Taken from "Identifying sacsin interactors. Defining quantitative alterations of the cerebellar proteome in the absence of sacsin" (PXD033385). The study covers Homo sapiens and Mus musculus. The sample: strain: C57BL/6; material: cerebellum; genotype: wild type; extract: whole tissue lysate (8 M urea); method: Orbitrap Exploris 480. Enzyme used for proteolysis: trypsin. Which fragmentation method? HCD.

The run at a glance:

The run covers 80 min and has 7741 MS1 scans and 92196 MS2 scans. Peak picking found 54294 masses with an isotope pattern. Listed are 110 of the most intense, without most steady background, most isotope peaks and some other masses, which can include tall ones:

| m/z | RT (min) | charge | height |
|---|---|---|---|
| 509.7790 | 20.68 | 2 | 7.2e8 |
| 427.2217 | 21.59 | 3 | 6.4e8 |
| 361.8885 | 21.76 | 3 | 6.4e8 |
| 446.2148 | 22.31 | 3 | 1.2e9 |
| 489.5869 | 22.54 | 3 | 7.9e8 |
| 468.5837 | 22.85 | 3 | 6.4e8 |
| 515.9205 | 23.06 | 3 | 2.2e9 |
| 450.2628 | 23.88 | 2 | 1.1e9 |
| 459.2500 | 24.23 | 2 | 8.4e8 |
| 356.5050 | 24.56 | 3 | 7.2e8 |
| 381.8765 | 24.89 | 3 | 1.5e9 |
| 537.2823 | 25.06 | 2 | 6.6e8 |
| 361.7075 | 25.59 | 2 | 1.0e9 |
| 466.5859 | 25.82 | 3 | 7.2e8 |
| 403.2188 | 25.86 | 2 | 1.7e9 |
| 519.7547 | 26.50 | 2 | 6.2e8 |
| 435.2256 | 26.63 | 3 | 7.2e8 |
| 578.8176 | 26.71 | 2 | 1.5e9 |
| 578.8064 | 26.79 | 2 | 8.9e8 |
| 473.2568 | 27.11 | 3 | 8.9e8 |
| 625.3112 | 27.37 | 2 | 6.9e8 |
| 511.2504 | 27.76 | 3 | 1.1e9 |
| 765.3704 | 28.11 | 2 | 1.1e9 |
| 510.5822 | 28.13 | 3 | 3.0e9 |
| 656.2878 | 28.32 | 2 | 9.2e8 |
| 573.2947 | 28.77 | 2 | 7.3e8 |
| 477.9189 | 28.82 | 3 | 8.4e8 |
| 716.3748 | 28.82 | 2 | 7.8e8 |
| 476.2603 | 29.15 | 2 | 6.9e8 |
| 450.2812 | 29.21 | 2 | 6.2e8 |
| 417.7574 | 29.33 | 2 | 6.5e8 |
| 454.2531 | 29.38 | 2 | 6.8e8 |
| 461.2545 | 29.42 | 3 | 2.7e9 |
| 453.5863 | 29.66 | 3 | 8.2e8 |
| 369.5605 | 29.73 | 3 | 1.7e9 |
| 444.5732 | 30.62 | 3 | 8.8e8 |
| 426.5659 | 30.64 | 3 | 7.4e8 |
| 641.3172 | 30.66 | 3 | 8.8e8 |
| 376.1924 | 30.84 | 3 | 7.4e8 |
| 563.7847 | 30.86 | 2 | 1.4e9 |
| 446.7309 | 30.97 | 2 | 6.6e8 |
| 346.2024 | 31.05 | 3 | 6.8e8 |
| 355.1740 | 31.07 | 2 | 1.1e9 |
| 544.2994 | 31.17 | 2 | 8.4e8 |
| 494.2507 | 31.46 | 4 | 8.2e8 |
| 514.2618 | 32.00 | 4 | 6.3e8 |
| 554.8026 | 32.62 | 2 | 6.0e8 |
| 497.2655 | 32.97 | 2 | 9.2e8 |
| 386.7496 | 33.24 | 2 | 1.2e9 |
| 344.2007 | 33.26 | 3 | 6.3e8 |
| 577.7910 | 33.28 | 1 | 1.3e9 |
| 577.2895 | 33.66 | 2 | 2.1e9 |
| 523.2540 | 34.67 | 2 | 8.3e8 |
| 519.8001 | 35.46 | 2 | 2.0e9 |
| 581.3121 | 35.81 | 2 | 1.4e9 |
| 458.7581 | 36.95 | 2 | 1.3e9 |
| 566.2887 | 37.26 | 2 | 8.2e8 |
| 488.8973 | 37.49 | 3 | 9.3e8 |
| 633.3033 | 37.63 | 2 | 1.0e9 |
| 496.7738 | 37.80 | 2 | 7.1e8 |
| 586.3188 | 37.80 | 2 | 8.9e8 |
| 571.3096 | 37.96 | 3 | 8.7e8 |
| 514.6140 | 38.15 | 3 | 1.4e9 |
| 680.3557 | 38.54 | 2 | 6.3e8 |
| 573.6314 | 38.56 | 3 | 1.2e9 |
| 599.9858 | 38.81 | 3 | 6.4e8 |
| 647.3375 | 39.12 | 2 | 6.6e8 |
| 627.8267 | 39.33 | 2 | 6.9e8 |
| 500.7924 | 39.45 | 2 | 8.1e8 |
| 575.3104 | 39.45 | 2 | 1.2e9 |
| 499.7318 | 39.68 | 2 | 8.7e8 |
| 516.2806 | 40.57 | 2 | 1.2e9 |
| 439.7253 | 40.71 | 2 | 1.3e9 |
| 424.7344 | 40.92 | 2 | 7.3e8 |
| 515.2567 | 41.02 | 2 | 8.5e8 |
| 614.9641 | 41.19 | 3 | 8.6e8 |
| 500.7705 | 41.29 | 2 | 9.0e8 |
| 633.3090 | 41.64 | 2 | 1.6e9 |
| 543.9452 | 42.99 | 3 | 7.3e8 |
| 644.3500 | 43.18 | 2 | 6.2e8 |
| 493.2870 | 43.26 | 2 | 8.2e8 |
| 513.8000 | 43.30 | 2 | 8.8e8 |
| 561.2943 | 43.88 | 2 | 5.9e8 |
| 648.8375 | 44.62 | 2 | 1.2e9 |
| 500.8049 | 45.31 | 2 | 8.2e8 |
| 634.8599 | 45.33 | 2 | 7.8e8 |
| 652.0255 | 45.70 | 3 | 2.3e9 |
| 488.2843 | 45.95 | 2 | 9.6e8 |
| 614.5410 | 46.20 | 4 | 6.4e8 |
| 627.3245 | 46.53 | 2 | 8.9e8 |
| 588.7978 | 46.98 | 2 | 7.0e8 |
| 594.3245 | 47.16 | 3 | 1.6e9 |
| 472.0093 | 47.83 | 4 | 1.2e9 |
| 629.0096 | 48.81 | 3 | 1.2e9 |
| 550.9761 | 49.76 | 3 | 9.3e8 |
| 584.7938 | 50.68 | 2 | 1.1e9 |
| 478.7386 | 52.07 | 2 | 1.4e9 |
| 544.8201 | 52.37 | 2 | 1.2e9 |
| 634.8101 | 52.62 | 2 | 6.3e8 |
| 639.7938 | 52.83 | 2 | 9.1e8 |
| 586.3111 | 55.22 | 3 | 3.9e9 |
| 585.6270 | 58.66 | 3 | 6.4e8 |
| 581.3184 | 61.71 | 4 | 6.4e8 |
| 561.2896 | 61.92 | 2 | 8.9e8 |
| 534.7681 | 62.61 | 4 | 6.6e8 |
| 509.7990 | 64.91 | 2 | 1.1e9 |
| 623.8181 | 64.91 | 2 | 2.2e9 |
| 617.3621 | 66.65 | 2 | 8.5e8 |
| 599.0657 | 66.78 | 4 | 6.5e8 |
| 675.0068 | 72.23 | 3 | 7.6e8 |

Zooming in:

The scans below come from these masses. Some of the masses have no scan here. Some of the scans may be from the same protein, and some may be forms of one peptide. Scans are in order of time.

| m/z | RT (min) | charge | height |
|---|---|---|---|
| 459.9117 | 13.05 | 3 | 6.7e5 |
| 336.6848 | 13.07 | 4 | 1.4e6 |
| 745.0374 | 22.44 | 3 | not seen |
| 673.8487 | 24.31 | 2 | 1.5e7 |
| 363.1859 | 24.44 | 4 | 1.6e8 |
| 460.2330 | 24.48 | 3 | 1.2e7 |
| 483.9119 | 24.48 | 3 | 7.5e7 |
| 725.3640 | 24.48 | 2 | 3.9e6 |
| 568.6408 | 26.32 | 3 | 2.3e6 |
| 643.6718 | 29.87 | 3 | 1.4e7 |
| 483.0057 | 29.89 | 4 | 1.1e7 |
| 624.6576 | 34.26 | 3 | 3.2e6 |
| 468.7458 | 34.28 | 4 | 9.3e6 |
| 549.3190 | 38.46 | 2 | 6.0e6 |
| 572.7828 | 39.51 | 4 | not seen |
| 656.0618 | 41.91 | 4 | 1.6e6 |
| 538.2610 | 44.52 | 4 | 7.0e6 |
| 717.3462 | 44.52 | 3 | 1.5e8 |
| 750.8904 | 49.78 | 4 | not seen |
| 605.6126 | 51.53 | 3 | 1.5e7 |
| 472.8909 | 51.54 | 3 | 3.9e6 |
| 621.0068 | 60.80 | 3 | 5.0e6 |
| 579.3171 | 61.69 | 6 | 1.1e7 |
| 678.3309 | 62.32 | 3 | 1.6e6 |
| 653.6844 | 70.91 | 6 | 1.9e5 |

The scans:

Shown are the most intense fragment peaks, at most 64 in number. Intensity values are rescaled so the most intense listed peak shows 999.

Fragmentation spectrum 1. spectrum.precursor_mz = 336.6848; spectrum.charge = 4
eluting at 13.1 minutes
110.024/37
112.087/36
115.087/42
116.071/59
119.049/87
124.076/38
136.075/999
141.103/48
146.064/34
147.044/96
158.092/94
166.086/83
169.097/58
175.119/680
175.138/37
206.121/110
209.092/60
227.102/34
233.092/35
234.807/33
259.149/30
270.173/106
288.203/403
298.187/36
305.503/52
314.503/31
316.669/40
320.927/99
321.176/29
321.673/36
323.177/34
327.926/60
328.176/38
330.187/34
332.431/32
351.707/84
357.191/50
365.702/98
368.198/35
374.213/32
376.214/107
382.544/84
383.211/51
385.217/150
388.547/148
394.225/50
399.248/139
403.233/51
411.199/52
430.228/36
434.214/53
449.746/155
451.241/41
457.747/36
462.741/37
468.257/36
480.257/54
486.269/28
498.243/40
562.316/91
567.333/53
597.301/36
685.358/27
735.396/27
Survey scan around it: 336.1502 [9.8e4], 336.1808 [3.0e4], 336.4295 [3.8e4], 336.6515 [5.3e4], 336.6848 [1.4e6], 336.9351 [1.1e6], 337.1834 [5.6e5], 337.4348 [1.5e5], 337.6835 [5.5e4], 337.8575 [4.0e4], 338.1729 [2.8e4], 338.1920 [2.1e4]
Identified fragments: 175.12 y1+, 288.20 y2+, 685.36 y6+, 394.23 y10+++, 434.21 b3+, 562.32 b4+, 330.19 b5++, 365.70 b6++, 430.23 b7++, 158.09 y1-NH3+, 385.22 y3-NH3+, 468.26 y4-NH3+, 597.30 y5-NH3+, 321.18 b5-H2O++, 321.67 b5-NH3++, 357.19 b6-NH3++, 462.74 b8-H2O++, 332.43 p-NH3++++, 141.10 PA-CO internal, 169.10 PA internal, 399.25 NRK internal, 112.09 immonium R-NH3, 136.08 immonium Y
Best candidate: YNRKPAET(-h2o)NLR (leaning, 80%); or YNRKPAE(-h2o)TNLR (doubtful, 5%)
Same sequence; the site is what is uncertain.
Protein: Glutamine synthetase (Glul, P15105)

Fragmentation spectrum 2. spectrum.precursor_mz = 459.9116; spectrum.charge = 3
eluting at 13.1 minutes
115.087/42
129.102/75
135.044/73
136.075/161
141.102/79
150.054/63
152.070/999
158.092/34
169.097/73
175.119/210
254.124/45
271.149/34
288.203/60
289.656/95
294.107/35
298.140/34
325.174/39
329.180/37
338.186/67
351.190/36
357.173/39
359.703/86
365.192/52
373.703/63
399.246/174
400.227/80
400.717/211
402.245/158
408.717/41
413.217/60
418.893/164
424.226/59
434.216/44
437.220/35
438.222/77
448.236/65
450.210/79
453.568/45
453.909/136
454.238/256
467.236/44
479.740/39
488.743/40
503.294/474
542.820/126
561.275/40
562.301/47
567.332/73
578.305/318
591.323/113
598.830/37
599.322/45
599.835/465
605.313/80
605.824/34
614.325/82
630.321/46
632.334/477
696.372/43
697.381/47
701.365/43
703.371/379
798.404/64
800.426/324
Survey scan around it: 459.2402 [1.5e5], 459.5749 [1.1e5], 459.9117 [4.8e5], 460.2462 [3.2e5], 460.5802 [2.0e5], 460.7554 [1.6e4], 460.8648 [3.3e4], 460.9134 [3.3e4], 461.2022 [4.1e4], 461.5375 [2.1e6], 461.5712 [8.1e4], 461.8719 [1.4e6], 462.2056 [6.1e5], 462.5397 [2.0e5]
Identified fragments: none made
Best candidate: no peptide assigned

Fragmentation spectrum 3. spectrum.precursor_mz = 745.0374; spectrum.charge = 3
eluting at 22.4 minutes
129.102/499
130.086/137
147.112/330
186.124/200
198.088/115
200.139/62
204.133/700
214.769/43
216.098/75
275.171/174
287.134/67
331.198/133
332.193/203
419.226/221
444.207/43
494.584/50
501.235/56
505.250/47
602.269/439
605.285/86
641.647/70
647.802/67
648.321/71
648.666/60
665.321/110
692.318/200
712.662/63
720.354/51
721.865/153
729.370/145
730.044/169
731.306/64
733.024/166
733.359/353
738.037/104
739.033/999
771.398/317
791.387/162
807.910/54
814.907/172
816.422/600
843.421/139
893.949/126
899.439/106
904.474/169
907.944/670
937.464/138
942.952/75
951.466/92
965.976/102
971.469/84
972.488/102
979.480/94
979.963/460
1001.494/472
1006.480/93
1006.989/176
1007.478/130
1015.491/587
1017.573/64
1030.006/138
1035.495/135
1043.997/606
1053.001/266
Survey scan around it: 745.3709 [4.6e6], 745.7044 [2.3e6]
Identified fragments: 147.11 y1+, 204.13 y2+, 275.17 y3+, 332.19 y4+, 419.23 y5+, 605.29 y7+, 692.32 y8+, 791.39 y9+, 904.47 y10+, 1017.57 y11+, 816.42 y16++, 602.27 b5+, 731.31 b6+, 444.21 b7++, 501.24 b8++, 665.32 b11++, 721.87 b12++, 771.40 b13++, 814.91 b14++, 843.42 b15++, 907.94 b16++, 951.47 b17++, 979.96 b18++, 1015.49 b19++, 1044.00 b20++, 129.10 y1-H2O+, 130.09 y1-NH3+, 186.12 y2-H2O+, 807.91 y16-NH3++, 899.44 b16-NH3++, 942.95 b17-NH3++, 971.47 b18-NH3++, 1006.48 b19-H2O++, 1006.99 b19-NH3++, 1035.50 b20-NH3++, 739.03 p-H2O+++, 198.09 QS-H2O internal, 216.10 QS internal
Best candidate: QMARDERNQSIIVSGESGAGK (confident, 99%)
Protein: Unconventional myosin-Va (Myo5a, Q99104)

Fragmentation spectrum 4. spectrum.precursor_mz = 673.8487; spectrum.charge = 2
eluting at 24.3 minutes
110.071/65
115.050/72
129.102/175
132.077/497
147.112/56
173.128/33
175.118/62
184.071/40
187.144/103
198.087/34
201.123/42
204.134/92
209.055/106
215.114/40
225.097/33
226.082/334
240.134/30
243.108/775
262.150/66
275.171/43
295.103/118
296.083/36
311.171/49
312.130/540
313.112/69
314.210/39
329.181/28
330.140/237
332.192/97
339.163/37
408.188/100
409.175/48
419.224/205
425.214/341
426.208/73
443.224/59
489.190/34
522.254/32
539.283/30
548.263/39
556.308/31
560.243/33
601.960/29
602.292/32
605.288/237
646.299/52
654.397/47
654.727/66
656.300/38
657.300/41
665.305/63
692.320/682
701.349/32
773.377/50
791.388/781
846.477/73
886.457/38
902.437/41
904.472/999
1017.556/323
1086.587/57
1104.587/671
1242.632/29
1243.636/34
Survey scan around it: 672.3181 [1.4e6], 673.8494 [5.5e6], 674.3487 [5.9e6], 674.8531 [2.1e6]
Compared with scan 3, the neutral mass is about 886.41 Da lighter. Recurring here: that scan's y3+, y4+, y5+, y7+, y8+, y9+, y10+ and y11+.
Identified fragments: 147.11 y1+, 204.13 y2+, 275.17 y3+, 332.19 y4+, 419.22 y5+, 548.26 y6+, 605.29 y7+, 692.32 y8+, 791.39 y9+, 904.47 y10+, 1017.56 y11+, 1104.59 y12+, 243.11 b2+, 330.14 b3+, 443.22 b4+, 556.31 b5+, 129.10 y1-H2O+, 773.38 y9-H2O+, 886.46 y10-H2O+, 1086.59 y12-H2O+, 225.10 b2-H2O+, 226.08 b2-NH3+, 312.13 b3-H2O+, 313.11 b3-NH3+, 425.21 b4-H2O+, 539.28 b5-NH3+, 215.11 a2+, 173.13 SI-CO internal, 201.12 SI internal, 311.17 QSI-H2O internal, 314.21 SII internal, 329.18 QSI internal
Best candidate: NQSIIVSGESGAGK (confident, 99%)
Protein: Unconventional myosin-Va (Myo5a, Q99104) (or a close relative)

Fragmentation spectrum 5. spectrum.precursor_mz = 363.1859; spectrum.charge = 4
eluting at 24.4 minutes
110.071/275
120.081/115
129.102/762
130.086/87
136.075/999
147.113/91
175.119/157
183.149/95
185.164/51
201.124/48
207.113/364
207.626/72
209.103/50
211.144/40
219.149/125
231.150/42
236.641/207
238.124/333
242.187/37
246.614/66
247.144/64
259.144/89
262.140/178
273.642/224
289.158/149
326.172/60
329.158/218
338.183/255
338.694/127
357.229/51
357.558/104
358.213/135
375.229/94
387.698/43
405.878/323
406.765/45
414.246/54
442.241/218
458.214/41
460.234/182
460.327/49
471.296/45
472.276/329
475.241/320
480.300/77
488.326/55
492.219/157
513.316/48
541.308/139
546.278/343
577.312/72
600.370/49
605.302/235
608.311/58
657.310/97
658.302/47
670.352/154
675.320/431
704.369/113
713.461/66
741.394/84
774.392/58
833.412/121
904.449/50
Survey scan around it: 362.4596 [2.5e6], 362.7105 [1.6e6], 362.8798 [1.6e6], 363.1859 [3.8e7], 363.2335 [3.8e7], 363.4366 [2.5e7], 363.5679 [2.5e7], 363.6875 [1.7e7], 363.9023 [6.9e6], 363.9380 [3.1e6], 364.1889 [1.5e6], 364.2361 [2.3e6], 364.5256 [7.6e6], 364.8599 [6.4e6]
Identified fragments: 175.12 y1+, 338.18 y2+, 475.24 y3+, 238.12 y3++, 546.28 y4+, 273.64 y4++, 675.32 y5+, 774.39 y6+, 387.70 y6++, 608.31 y10++, 405.88 y10+++, 460.23 y11+++, 904.45 b8+, 458.21 y3-NH3+, 657.31 y5-H2O+, 329.16 y5-H2O++, 207.11 a2+, 209.10 AH internal, 442.24 GRDI internal, 492.22 YGRD internal, 110.07 immonium H, 136.08 immonium Y
Best candidate: AYGRDIVEAHYR (confident, 99%)
Protein: Glutamine synthetase (Glul, P15105)

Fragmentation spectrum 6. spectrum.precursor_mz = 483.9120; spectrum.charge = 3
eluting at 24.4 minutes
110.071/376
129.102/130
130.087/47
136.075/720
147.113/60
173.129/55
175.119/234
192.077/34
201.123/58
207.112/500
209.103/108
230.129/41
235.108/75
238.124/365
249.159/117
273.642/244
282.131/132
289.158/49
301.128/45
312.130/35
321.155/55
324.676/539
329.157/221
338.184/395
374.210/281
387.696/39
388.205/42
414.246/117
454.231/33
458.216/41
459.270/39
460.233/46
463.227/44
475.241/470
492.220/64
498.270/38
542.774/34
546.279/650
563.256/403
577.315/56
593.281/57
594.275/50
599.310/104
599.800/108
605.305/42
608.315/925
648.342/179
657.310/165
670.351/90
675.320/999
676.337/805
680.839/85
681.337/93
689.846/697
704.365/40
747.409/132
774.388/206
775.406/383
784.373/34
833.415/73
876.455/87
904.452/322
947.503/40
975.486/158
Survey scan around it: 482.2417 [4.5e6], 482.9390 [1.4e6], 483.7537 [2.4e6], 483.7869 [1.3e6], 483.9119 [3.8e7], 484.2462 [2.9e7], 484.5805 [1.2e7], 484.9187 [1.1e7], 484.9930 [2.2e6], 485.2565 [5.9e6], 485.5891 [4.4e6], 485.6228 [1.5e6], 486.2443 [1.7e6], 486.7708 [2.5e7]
The same neutral mass as scan 5, in a different charge state and at about the same time. The peaks in common include that scan's y3++, y4+, y4++, y5+, y6+, y6++, y10++ and y11+++.
Identified fragments: 175.12 y1+, 338.18 y2+, 475.24 y3+, 238.12 y3++, 546.28 y4+, 273.64 y4++, 675.32 y5+, 774.39 y6+, 387.70 y6++, 608.32 y10++, 689.85 y11++, 460.23 y11+++, 235.11 b2+, 563.26 b5+, 282.13 b5++, 676.34 b6+, 775.41 b7+, 388.21 b7++, 904.45 b8+, 975.49 b9+, 321.16 y2-NH3+, 458.22 y3-NH3+, 657.31 y5-H2O+, 329.16 y5-H2O++, 599.31 y10-H2O++, 599.80 y10-NH3++, 680.84 y11-H2O++, 681.34 y11-NH3++, 207.11 a2+, 648.34 a6+, 747.41 a7+, 876.46 a8+, 209.10 AH internal, 301.13 HY internal, 492.22 YGRD internal, 110.07 immonium H, 136.08 immonium Y
Best candidate: AYGRDIVEAHYR (confident, 99%)
Protein: Glutamine synthetase (Glul, P15105)

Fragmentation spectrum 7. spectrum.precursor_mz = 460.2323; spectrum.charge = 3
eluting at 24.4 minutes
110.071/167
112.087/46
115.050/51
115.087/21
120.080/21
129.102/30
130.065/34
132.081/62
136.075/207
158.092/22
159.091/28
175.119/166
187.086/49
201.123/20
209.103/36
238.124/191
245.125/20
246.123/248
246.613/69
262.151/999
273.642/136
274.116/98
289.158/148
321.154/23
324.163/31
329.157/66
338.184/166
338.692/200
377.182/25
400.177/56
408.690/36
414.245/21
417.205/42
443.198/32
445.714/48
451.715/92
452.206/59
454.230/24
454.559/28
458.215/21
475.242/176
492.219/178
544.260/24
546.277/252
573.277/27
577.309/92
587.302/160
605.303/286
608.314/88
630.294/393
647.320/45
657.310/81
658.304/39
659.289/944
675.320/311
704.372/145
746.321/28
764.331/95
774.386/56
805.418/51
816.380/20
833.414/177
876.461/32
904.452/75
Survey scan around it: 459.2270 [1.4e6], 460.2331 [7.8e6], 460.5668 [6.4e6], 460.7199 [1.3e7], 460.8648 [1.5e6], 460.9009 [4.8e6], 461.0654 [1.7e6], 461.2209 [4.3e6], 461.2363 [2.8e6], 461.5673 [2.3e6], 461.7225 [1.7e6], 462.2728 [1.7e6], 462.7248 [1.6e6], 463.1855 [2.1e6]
Relative to scan 6, the neutral mass is about 71.04 Da lighter. The two peak together, so the shorter may have broken off the longer in the ion source. Recurring here: scan 6's y2+, y3+, y3++, y4+, y4++, y5+, y6+ and y10++. Shifted by that mass, divided by the ion's charge: scan 6's b5+ to 492.22 (b4+ here), b5++ to 246.61 (b4++ here), b6+ to 605.30 (b5+ here), b7+ to 704.37 (b6+ here), b8+ to 833.41 (b7+ here).
Identified fragments: 175.12 y1+, 338.18 y2+, 475.24 y3+, 238.12 y3++, 546.28 y4+, 273.64 y4++, 675.32 y5+, 774.39 y6+, 608.31 y10++, 492.22 b4+, 246.61 b4++, 605.30 b5+, 704.37 b6+, 833.41 b7+, 904.45 b8+, 158.09 y1-NH3+, 321.15 y2-NH3+, 458.22 y3-NH3+, 657.31 y5-H2O+, 329.16 y5-H2O++, 816.38 b7-NH3+, 577.31 a5+, 805.42 a7+, 876.46 a8+, 454.23 p-H2O+++, 454.56 p-NH3+++, 209.10 AH internal, 110.07 immonium H, 112.09 immonium R-NH3, 136.08 immonium Y
Best candidate: YGRDIVEAHYR (confident, 99%)
Protein: Glutamine synthetase (Glul, P15105)

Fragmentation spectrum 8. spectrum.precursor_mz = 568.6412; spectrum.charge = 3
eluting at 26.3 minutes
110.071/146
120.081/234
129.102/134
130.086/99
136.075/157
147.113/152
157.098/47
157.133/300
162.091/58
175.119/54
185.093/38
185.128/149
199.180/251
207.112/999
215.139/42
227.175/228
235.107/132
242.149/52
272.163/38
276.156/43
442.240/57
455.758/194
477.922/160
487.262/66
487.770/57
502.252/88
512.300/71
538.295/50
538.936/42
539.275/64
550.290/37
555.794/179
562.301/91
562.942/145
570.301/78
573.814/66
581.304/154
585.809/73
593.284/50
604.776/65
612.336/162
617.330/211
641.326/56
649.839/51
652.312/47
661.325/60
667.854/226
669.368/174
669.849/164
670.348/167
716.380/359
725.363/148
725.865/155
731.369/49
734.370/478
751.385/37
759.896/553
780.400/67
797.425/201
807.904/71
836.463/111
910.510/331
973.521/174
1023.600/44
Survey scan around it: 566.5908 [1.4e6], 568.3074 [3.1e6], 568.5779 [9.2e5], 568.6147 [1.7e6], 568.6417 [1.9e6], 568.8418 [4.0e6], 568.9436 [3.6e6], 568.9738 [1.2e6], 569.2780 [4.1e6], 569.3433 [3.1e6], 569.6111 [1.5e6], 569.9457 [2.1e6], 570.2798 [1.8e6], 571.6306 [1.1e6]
Identified fragments: 175.12 y1+, 487.77 y9++, 538.30 y10++, 573.81 y11++, 617.33 y12++, 667.85 y13++, 716.38 y14++, 477.92 y14+++, 759.90 y15++, 185.13 b2+, 272.16 b3+, 751.39 y15-NH3++, 157.13 a2+, 562.30 p-H2O+++
Best candidate: AISPTSATSSGRTPLTR with an M+1 precursor (confident, 99%)
Protein: Unconventional myosin-Va (Myo5a, Q99104)

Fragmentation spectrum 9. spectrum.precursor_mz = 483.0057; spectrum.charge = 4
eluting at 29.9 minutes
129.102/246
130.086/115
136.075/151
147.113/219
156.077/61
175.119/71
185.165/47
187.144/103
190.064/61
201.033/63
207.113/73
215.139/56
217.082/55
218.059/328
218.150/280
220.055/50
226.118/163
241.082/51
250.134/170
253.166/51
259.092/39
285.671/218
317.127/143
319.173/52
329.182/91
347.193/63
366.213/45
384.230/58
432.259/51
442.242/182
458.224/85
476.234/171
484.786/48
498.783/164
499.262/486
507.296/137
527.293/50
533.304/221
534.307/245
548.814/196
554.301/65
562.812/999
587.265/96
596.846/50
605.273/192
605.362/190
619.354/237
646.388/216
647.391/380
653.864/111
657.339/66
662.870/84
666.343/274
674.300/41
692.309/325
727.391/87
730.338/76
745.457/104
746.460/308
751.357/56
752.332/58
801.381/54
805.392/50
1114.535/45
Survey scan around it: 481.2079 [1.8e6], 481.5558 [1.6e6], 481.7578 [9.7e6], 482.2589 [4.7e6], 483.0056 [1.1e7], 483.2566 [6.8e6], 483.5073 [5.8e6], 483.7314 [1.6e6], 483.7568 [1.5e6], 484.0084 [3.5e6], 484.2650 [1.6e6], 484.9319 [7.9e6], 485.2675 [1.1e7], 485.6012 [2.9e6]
Identified fragments: 147.11 y1+, 218.15 y2+, 347.19 y3+, 476.23 y4+, 605.27 y5+, 692.31 y6+, 805.39 y7+, 666.34 y11++, 499.26 b4+, 250.13 b4++, 442.24 b7++, 498.78 b8++, 562.81 b9++, 619.35 b10++, 662.87 b11++, 727.39 b12++, 129.10 y1-H2O+, 130.09 y1-NH3+, 329.18 y3-H2O+, 458.22 y4-H2O+, 587.27 y5-H2O+, 674.30 y6-H2O+, 657.34 y11-H2O++, 253.17 b2-NH3+, 554.30 b9-NH3++, 653.86 b11-H2O++, 217.08 SE internal, 241.08 EE-H2O internal, 259.09 EE internal, 527.29 ERLQ internal
Best candidate: LRNDVERLQLSEEEAK (confident, 99%)
Protein: Unconventional myosin-Va (Myo5a, Q99104)
Probable second peptide in the scan: GC(cam)VITISGR, 2+, precursor 481.76. Ions: 175.12 y1+, 218.06 b2+, 317.13 b3+, 319.17 y3+, 432.26 y4+, 533.30 y5+, 646.39 y6+, 745.46 y7+

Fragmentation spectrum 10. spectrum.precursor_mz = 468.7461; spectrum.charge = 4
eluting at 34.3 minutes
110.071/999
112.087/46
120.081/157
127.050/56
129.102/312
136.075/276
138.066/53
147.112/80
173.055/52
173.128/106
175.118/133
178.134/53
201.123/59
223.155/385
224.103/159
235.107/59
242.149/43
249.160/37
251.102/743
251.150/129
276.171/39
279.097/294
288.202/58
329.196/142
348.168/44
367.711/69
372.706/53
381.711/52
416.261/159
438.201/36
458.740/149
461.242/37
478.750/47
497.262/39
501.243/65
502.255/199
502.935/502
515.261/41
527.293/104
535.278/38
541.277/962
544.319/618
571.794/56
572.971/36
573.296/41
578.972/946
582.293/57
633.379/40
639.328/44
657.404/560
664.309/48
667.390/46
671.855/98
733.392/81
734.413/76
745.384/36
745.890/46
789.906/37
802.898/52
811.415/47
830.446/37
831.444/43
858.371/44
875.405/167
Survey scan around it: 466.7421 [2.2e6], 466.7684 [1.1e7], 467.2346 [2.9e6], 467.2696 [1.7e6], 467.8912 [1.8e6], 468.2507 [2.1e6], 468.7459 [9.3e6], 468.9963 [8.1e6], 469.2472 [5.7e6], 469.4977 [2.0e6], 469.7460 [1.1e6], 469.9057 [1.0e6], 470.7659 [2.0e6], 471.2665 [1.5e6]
Identified fragments: 175.12 y1+, 329.20 y3+, 458.74 y9++, 502.26 y10++, 502.94 y14+++, 811.42 y15++, 541.28 y15+++, 578.97 y16+++, 251.15 b2+, 478.75 b8++, 515.26 b14+++, 639.33 y7-NH3+, 571.79 y11-NH3++, 671.86 y13-NH3++, 745.38 y14-NH3++, 802.90 y15-NH3++, 348.17 b3-H2O+, 223.16 a2+, 173.13 SL-CO internal, 201.12 SL internal, 235.11 FS internal, 110.07 immonium H, 112.09 immonium R-NH3, 120.08 immonium F, 136.08 immonium Y, 745.89 y14-NH3++ iso1
Best candidate: HIDFSLRSPYGGGRPGR (fairly confident, 90%)
Protein: Small ribosomal subunit protein uS4 (Rps9, Q6ZWN5)

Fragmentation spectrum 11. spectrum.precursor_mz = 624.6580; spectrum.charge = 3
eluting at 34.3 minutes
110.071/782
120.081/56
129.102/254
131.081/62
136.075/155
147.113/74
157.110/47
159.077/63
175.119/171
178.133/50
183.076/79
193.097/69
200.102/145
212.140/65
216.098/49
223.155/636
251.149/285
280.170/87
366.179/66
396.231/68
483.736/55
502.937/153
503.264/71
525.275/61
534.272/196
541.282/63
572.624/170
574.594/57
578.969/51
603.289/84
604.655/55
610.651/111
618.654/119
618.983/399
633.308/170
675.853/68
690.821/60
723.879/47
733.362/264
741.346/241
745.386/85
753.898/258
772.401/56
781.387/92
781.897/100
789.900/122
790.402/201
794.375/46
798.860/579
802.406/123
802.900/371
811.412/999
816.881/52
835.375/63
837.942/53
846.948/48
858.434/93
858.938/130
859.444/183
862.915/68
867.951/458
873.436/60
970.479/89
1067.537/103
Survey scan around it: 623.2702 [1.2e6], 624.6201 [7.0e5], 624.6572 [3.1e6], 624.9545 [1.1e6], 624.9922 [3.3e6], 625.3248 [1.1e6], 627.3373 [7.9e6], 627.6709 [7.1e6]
Same neutral mass as scan 10, in a different charge state and at about the same time. Shared peaks include that scan's b2+, y1+, y14+++, y15++ and y16+++.
Identified fragments: 175.12 y1+, 753.90 y14++, 502.94 y14+++, 811.41 y15++, 867.95 y16++, 578.97 y16+++, 251.15 b2+, 366.18 b3+, 772.40 b14++, 157.11 y1-H2O+, 802.41 y8-NH3+, 745.39 y14-NH3++, 802.90 y15-NH3++, 858.94 y16-H2O++, 859.44 y16-NH3++, 223.16 a2+, 618.65 p-H2O+++, 618.98 p-NH3+++, 110.07 immonium H, 120.08 immonium F, 136.08 immonium Y
Best candidate: HIDFSLRSPYGGGRPGR (fairly confident, 90%)
Protein: Small ribosomal subunit protein uS4 (Rps9, Q6ZWN5)

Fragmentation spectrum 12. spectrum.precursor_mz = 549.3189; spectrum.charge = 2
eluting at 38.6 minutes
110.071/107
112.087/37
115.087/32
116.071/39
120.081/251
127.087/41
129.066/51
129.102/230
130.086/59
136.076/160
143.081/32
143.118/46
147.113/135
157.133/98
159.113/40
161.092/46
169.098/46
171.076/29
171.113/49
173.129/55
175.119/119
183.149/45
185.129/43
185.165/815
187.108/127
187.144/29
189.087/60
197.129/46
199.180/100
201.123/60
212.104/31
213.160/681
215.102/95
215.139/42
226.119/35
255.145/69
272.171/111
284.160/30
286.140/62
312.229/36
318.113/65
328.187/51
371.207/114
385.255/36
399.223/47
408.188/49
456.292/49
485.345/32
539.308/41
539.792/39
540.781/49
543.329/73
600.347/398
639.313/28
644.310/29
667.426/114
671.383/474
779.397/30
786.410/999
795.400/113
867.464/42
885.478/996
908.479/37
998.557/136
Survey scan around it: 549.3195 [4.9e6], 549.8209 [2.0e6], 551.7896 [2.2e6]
Identified fragments: 175.12 y1+, 272.17 y2+, 385.26 y3+, 456.29 y4+, 543.33 y5+, 600.35 y6+, 671.38 y7+, 786.41 y8+, 885.48 y9+, 998.56 y10+, 213.16 b2+, 312.23 b3+, 255.15 y2-NH3+, 867.46 y9-H2O+, 185.17 a2+, 129.07 AG internal, 157.13 AL-CO internal, 185.13 AL internal, 187.11 VD-CO internal, 215.10 VD internal, 286.14 VDA internal, 328.19 LVD internal, 399.22 LVDA internal, 112.09 immonium R-NH3
Best candidate: VLVDAGSALPR (confident, 99%)
Protein: Constitutive coactivator of PPAR-gamma-like protein 2 (Fam120c, Q8C3F2)

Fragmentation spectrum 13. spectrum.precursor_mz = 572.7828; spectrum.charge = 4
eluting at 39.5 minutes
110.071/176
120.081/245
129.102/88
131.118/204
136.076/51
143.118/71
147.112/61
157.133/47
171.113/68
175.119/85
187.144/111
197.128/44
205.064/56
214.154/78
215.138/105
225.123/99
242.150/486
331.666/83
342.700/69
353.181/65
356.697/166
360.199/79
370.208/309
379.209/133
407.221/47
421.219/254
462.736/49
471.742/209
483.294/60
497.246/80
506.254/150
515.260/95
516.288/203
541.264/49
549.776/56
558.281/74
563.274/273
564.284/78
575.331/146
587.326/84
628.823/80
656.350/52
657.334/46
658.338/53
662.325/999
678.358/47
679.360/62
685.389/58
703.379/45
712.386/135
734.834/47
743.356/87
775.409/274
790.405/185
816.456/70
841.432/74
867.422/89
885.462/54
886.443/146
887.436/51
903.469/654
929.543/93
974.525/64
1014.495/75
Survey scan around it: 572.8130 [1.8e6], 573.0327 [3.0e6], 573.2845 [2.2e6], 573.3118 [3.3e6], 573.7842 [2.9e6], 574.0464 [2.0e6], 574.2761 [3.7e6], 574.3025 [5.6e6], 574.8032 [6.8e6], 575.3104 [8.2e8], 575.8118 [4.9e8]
Identified fragments: 175.12 y1+, 360.20 y3+, 516.29 y5+, 587.33 y6+, 656.35 y7+, 575.33 b5+, 712.39 b6+, 356.70 b6++, 841.43 b7+, 421.22 b7++, 471.74 b8++, 515.26 b9++, 628.82 b11++, 743.36 b13++, 564.28 y11-H2O++, 462.74 b8-H2O++, 506.25 b9-H2O++, 563.27 b10-H2O++, 110.07 immonium H, 120.08 immonium F
Best candidate: RLTGFHETSNINDFS(-h2o)AGVANR (leaning, 75%); or RLTGFHETS(-h2o)NINDFSAGVANR (doubtful, 5%); or RLTGFHET(-h2o)SNINDFSAGVANR (doubtful, 5%); or another sequence or form (doubtful, 15%)
Same sequence; the site is what is uncertain.
Protein: Glutamine synthetase (Glul, P15105)

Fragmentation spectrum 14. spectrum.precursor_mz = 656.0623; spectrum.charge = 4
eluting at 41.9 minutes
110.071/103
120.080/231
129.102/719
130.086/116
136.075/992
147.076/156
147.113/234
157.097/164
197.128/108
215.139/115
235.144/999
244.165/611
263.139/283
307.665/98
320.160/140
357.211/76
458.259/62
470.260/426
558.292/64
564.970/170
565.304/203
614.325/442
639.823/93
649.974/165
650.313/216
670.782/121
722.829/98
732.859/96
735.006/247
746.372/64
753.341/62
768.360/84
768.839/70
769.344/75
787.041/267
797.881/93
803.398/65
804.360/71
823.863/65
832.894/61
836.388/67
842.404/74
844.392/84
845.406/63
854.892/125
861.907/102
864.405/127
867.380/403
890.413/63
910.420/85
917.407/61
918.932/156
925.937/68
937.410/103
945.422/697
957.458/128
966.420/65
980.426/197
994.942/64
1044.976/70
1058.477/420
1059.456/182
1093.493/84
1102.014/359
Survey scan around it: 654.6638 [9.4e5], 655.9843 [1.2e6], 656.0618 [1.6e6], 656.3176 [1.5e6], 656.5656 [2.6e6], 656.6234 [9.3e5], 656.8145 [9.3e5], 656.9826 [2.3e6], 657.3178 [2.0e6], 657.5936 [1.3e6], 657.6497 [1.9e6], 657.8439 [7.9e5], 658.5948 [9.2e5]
Identified fragments: 147.11 y1+, 244.17 y2+, 470.26 y4+, 864.41 y14++, 957.46 y16++, 1102.01 y19++, 735.01 y19+++, 787.04 y21+++, 263.14 b2+, 320.16 b3+, 129.10 y1-H2O+, 130.09 y1-NH3+, 1093.49 y19-NH3++, 235.14 a2+, 157.10 VG internal, 120.08 immonium F, 136.08 immonium Y
Best candidate: YVGVSSDSVGGFRYNERYDPEPK (fairly confident, 90%)
Protein: Clathrin interactor 1 (Clint1, Q99KN9)

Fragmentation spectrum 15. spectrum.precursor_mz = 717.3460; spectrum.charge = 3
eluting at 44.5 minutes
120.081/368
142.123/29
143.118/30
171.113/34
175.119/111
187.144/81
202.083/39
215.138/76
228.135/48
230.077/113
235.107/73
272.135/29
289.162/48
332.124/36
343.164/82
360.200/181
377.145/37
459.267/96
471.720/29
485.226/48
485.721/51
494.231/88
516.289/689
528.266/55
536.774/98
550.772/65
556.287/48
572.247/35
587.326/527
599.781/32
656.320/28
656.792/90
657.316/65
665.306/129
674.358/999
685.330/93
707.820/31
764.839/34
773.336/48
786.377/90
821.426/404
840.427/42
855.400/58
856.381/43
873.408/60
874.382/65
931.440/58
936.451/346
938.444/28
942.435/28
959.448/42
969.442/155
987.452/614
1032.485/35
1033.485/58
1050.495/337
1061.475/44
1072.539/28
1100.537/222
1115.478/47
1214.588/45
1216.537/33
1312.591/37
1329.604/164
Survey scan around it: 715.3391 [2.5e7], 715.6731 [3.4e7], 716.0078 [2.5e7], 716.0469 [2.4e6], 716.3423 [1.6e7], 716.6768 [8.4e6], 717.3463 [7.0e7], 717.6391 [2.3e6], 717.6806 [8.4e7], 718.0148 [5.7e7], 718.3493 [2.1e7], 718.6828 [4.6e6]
Identified fragments: 175.12 y1+, 289.16 y2+, 360.20 y3+, 459.27 y4+, 516.29 y5+, 587.33 y6+, 674.36 y7+, 821.43 y8+, 936.45 y9+, 1050.50 y10+, 215.14 b2+, 556.29 b5+, 685.33 b6+, 786.38 b7+, 873.41 b8+, 987.45 b9+, 494.23 b9++, 1100.54 b10+, 550.77 b10++, 1214.59 b11+, 1329.60 b12+, 665.31 b12++, 931.44 b18++, 272.14 y2-NH3+, 1032.49 y10-H2O+, 959.45 y18-H2O++, 855.40 b8-H2O+, 969.44 b9-H2O+, 485.23 b9-H2O++, 485.72 b9-NH3++, 1312.59 b12-NH3+, 656.79 b12-NH3++, 187.14 a2+, 1072.54 a10+, 143.12 VA-CO internal, 171.11 VA internal, 202.08 SN internal, 228.14 NI internal, 230.08 ND internal, 235.11 FS internal, 343.16 IND internal, 377.15 NDF internal, 120.08 immonium F
Best candidate: LTGFHETSNINDFSAGVANR (confident, 99%)
Protein: Glutamine synthetase (Glul, P15105)

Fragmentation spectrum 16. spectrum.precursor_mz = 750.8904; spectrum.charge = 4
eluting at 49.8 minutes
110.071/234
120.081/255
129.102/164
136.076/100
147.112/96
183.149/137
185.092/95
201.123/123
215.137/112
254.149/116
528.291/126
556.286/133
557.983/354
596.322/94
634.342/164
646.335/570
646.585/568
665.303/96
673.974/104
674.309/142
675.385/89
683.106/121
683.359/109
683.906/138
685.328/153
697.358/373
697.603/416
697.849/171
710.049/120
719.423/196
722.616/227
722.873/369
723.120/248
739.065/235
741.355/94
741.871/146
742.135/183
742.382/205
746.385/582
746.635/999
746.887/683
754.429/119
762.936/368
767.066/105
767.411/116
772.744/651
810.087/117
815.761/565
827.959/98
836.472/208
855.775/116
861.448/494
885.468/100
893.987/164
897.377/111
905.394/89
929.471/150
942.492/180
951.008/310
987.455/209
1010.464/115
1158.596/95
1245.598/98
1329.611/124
Compared with scan 15, this peptide measures about 850.52 Da heavier. Recurring here: scan 15's b2+, b5+, b6+, b9+, b12+ and b12++.
Identified fragments: 683.91 y13++, 719.42 y14++, 762.94 y15++, 836.47 y16++, 557.98 y16+++, 893.99 y17++, 596.32 y17+++, 951.01 y18++, 634.34 y18+++, 710.05 y20+++, 739.07 y21+++, 1158.60 y22++, 772.74 y22+++, 815.76 y23+++, 861.45 y24+++, 929.47 y26+++, 697.36 y26++++, 722.62 y27++++, 215.14 b2+, 556.29 b5+, 685.33 b6+, 987.46 b9+, 1329.61 b12+, 665.30 b12++, 675.39 y13-NH3++, 754.43 y15-NH3++, 827.96 y16-NH3++, 885.47 y17-NH3++, 942.49 y18-NH3++, 254.15 b3-H2O+, 528.29 a5+, 746.39 p-H2O++++, 746.64 p-NH3++++, 201.12 SI internal, 110.07 immonium H, 120.08 immonium F, 697.60 y26++++ iso1, 697.85 y26++++ iso2, 722.87 y27++++ iso1, 723.12 y27++++ iso2, 746.89 p-NH3++++ iso1
Best candidate: LTGFHETSNINDFSAGVANRGASIRIPR (fairly confident, 90%)
Protein: Glutamine synthetase (Glul, P15105)

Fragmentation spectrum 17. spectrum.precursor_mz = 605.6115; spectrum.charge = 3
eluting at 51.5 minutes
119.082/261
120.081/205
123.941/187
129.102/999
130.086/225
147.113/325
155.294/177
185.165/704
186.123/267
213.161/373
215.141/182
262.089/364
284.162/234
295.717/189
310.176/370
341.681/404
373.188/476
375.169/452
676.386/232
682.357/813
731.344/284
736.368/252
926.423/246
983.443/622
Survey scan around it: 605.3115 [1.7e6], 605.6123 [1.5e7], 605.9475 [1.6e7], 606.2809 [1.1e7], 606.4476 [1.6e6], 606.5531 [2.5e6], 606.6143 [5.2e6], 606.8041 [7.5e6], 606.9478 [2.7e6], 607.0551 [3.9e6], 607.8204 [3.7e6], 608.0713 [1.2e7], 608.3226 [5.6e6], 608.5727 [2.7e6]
Identified fragments: 147.11 y1+, 310.18 y2+, 682.36 y5+, 341.68 y5++, 926.42 y7+, 983.44 y8+, 262.09 b2+, 375.17 b3+, 731.34 b6+, 129.10 y1-H2O+, 130.09 y1-NH3+, 373.19 PFQ internal, 120.08 immonium F
Best candidate: TC(cam)LLNETGDEPFQYK (confident, 99%)
Protein: Glutamine synthetase (Glul, P15105)

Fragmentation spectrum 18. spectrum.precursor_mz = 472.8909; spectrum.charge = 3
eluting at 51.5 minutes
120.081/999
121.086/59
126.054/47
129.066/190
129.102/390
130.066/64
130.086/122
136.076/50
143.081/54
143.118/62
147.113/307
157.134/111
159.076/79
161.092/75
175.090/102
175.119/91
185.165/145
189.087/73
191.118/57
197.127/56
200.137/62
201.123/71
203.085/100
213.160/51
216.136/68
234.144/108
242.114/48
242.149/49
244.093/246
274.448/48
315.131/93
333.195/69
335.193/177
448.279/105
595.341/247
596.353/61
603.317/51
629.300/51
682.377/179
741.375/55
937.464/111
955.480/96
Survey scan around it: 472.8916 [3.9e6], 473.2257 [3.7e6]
Identified fragments: 147.11 y1+, 234.14 y2+, 335.19 y3+, 448.28 y4+, 595.34 y5+, 682.38 y6+, 955.48 y9+, 129.07 b2+, 244.09 b3+, 315.13 b4+, 129.10 y1-H2O+, 130.09 y1-NH3+, 216.14 y2-H2O+, 937.46 y9-H2O+, 161.09 TS-CO internal, 189.09 TS internal, 120.08 immonium F
Best candidate: AGDAFGDTSFLTSK (confident, 99%)
Protein: Cdc42 effector protein 4 (Cdc42ep4, Q9JM96)

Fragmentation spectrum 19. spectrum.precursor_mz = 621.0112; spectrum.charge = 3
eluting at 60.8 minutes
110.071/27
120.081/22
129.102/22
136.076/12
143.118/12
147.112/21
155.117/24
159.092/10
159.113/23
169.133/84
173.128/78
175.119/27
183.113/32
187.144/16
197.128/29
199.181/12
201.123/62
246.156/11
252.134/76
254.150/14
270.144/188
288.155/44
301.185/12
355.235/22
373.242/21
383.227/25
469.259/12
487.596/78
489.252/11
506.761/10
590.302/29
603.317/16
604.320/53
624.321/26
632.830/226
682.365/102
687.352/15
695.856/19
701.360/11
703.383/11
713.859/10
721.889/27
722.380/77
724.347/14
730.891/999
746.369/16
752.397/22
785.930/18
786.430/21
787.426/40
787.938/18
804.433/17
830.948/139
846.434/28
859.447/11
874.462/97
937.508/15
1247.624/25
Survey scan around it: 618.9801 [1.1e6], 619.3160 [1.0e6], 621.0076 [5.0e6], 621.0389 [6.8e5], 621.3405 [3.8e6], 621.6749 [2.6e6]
Identified fragments: 175.12 y1+, 604.32 y10++, 632.83 y11++, 682.37 y12++, 730.89 y13++, 787.43 y14++, 830.95 y15++, 874.46 y16++, 201.12 b2+, 288.16 b3+, 746.37 y6-NH3+, 859.45 y7-NH3+, 1247.62 y11-NH3+, 624.32 y11-NH3++, 721.89 y13-H2O++, 722.38 y13-NH3++, 183.11 b2-H2O+, 270.14 b3-H2O+, 383.23 b4-H2O+, 173.13 a2+, 169.13 PV-CO internal, 197.13 PV internal, 254.15 PVG internal, 120.08 immonium F
Best candidate: LSSLPVGPSFLGFRNNR (fairly confident, 90%)
Protein: Constitutive coactivator of PPAR-gamma-like protein 2 (Fam120c, Q8C3F2)

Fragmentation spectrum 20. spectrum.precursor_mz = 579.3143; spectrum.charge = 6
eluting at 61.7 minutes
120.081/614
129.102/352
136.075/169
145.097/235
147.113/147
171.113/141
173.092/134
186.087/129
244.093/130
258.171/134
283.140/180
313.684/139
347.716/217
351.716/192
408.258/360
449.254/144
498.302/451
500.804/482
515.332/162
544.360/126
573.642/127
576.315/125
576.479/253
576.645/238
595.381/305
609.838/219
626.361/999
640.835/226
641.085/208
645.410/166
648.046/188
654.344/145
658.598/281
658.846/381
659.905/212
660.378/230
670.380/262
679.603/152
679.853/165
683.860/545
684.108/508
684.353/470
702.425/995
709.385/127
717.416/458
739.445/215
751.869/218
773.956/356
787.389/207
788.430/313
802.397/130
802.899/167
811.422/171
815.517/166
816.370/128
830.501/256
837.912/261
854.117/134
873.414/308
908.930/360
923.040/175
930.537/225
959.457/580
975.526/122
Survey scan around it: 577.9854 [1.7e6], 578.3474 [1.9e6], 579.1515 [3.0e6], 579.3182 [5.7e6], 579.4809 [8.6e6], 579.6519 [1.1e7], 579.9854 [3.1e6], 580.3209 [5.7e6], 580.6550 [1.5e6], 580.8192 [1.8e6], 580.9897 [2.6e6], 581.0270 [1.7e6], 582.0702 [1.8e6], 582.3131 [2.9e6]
Identified fragments: 147.11 y1+, 595.38 y10++, 659.91 y11++, 717.42 y12++, 773.96 y13++, 830.50 y14++, 923.04 y16++, 648.05 y17+++, 670.38 b6+, 129.10 y1-H2O+, 576.32 p-H2O^6, 576.48 p-NH3^6, 576.65 p-NH3^6 iso1
Best candidate: KIGELEVGQMEN(deam)ISPGQIIDEPIRPVNIPRK (leaning, 65%); or KIGELEVGQ(deam)MENISPGQIIDEPIRPVNIPRK (doubtful, 15%); or KIGELEVGQMENISPGQIIDEPIRPVNIPRK with an M+1 precursor (doubtful, 10%)
A deamidated peptide is hard to tell from a heavier isotope of the unmodified one.
Protein: Unconventional myosin-Va (Myo5a, Q99104)

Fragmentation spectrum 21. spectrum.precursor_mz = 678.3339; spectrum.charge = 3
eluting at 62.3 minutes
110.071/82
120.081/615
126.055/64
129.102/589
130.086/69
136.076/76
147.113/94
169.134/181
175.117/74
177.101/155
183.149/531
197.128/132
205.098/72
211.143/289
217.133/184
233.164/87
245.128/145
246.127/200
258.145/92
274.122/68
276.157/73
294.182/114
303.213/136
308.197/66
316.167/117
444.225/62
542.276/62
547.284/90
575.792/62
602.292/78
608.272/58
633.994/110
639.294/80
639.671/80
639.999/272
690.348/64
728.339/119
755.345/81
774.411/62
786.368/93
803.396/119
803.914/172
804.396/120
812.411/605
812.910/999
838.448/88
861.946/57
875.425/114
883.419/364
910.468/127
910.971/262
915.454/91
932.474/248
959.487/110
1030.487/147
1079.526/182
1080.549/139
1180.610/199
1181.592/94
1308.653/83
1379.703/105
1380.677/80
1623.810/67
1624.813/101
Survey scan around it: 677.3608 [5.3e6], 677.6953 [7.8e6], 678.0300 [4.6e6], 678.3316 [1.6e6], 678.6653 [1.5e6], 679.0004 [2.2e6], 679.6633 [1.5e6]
Identified fragments: 147.11 y1+, 276.16 y2+, 639.29 y5+, 786.37 y6+, 883.42 y7+, 1030.49 y8+, 274.12 b2+, 728.34 b6+, 575.79 b9++, 129.10 y1-H2O+, 130.09 y1-NH3+, 258.15 y2-H2O+, 1624.81 b13-H2O+, 812.91 b13-H2O++, 246.13 a2+, 602.29 PNDFK internal, 608.27 PFTFD internal, 120.08 immonium F
Best candidate: C(cam)IKPNDFKFPFTFDEK (confident, 99%)
Protein: Unconventional myosin-Va (Myo5a, Q99104)
Probable second peptide in the scan: LPPVPFAQTFGTNLEDRK, 3+, precursor 677.36. Ions: 211.14 b2+, 303.21 y2+, 308.20 b3+, 547.28 y4+, 774.41 y6+, 932.47 y8+, 1308.65 y11+, 1623.81 y14+

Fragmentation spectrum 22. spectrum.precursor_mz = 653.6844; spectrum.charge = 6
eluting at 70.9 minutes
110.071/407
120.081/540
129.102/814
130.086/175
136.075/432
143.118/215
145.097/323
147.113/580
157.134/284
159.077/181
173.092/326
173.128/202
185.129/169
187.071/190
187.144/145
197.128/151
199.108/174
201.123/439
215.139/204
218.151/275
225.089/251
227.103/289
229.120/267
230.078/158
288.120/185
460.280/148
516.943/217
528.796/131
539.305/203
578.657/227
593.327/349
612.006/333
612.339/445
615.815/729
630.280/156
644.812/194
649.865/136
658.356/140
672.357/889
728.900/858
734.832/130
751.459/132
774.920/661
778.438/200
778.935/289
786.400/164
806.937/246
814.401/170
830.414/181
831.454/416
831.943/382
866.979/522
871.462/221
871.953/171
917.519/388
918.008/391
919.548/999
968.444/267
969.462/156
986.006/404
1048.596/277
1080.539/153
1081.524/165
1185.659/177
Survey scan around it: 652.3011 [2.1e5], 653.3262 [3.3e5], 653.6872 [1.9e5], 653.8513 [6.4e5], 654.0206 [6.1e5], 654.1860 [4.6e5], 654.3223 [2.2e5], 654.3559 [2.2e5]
Identified fragments: 539.31 y4+, 751.46 y6+, 919.55 y8+, 460.28 y8++, 1048.60 y9+, 1185.66 y10+, 593.33 y10++, 649.87 y11++, 774.92 y13++, 516.94 y13+++, 831.45 y14++, 866.98 y15++, 917.52 y16++, 612.01 y16+++, 159.08 b2+, 288.12 b3+, 615.82 b11++, 672.36 b12++, 728.90 b13++, 778.44 b14++, 806.94 b15++, 871.46 b16++, 986.01 b18++, 145.10 TA-CO internal, 157.13 AL-CO internal, 173.09 TA internal, 173.13 LS-CO internal, 185.13 AL internal, 187.07 GE internal, 187.14 LT-CO internal, 197.13 LT-H2O internal, 199.11 EP-CO internal, 201.12 LS internal, 215.14 LT internal, 227.10 EP internal, 229.12 DI internal, 230.08 ND internal, 110.07 immonium H, 136.08 immonium Y, 612.34 y16+++ iso1, 778.94 b14++ iso1
Best candidate: TGELPHLRNPDILVGENDLTALSYLHEPAVLHNLR (confident, 99%)
Protein: Unconventional myosin-Va (Myo5a, Q99104)

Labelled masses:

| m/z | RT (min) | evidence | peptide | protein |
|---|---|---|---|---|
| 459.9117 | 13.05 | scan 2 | unlabelled | - |
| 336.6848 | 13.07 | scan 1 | YNRKPAET(-h2o)NLR (site uncertain) | Glul |
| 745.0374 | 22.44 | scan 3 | QMARDERNQSIIVSGESGAGK | Myo5a |
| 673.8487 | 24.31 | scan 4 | NQSIIVSGESGAGK | Myo5a (or a close relative) |
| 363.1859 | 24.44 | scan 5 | AYGRDIVEAHYR | Glul |
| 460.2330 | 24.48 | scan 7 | YGRDIVEAHYR | Glul |
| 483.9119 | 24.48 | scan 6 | AYGRDIVEAHYR | Glul |
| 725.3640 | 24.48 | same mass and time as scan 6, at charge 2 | AYGRDIVEAHYR | Glul |
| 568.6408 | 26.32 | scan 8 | AISPTSATSSGRTPLTR with an M+1 precursor | Myo5a |
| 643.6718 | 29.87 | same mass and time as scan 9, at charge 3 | LRNDVERLQLSEEEAK | Myo5a |
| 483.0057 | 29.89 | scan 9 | LRNDVERLQLSEEEAK | Myo5a |
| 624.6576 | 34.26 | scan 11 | HIDFSLRSPYGGGRPGR | Rps9 |
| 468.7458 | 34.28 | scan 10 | HIDFSLRSPYGGGRPGR | Rps9 |
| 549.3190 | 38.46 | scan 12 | VLVDAGSALPR | Fam120c |
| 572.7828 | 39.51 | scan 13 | RLTGFHETSNINDFS(-h2o)AGVANR (site uncertain) | Glul |
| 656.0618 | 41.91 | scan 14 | YVGVSSDSVGGFRYNERYDPEPK | Clint1 |
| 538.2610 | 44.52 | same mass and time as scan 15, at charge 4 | LTGFHETSNINDFSAGVANR | Glul |
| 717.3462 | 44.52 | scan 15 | LTGFHETSNINDFSAGVANR | Glul |
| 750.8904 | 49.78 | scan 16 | LTGFHETSNINDFSAGVANRGASIRIPR | Glul |
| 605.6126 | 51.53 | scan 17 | TC(cam)LLNETGDEPFQYK | Glul |
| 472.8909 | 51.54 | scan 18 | AGDAFGDTSFLTSK | Cdc42ep4 |
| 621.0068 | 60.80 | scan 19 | LSSLPVGPSFLGFRNNR | Fam120c |
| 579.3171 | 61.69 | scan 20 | KIGELEVGQMEN(deam)ISPGQIIDEPIRPVNIPRK (uncertain) | Myo5a |
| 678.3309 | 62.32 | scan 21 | C(cam)IKPNDFKFPFTFDEK | Myo5a |
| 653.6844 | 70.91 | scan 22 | TGELPHLRNPDILVGENDLTALSYLHEPAVLHNLR | Myo5a |

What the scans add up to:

- Scans 1, 5, 6, 7, 13, 15, 16 and 17: 7 peptides of Glutamine synthetase (Glul, P15105). These scans cover residues 104-114, 170-181, 299-327 and 358-372 of its 373 residues.
- Scans 3, 4, 8, 9, 20, 21 and 22: 7 peptides of Unconventional myosin-Va (Myo5a, Q99104). These scans cover residues 56-90, 149-169, 598-614, 660-675, 964-979 and 1437-1467 of its 1853 residues. 1 of the peptides could also come from a close relative.
- Scans 12 and 19: 2 peptides of Constitutive coactivator of PPAR-gamma-like protein 2 (Fam120c, Q8C3F2). These scans cover residues 114-124 and 405-421 of its 1091 residues.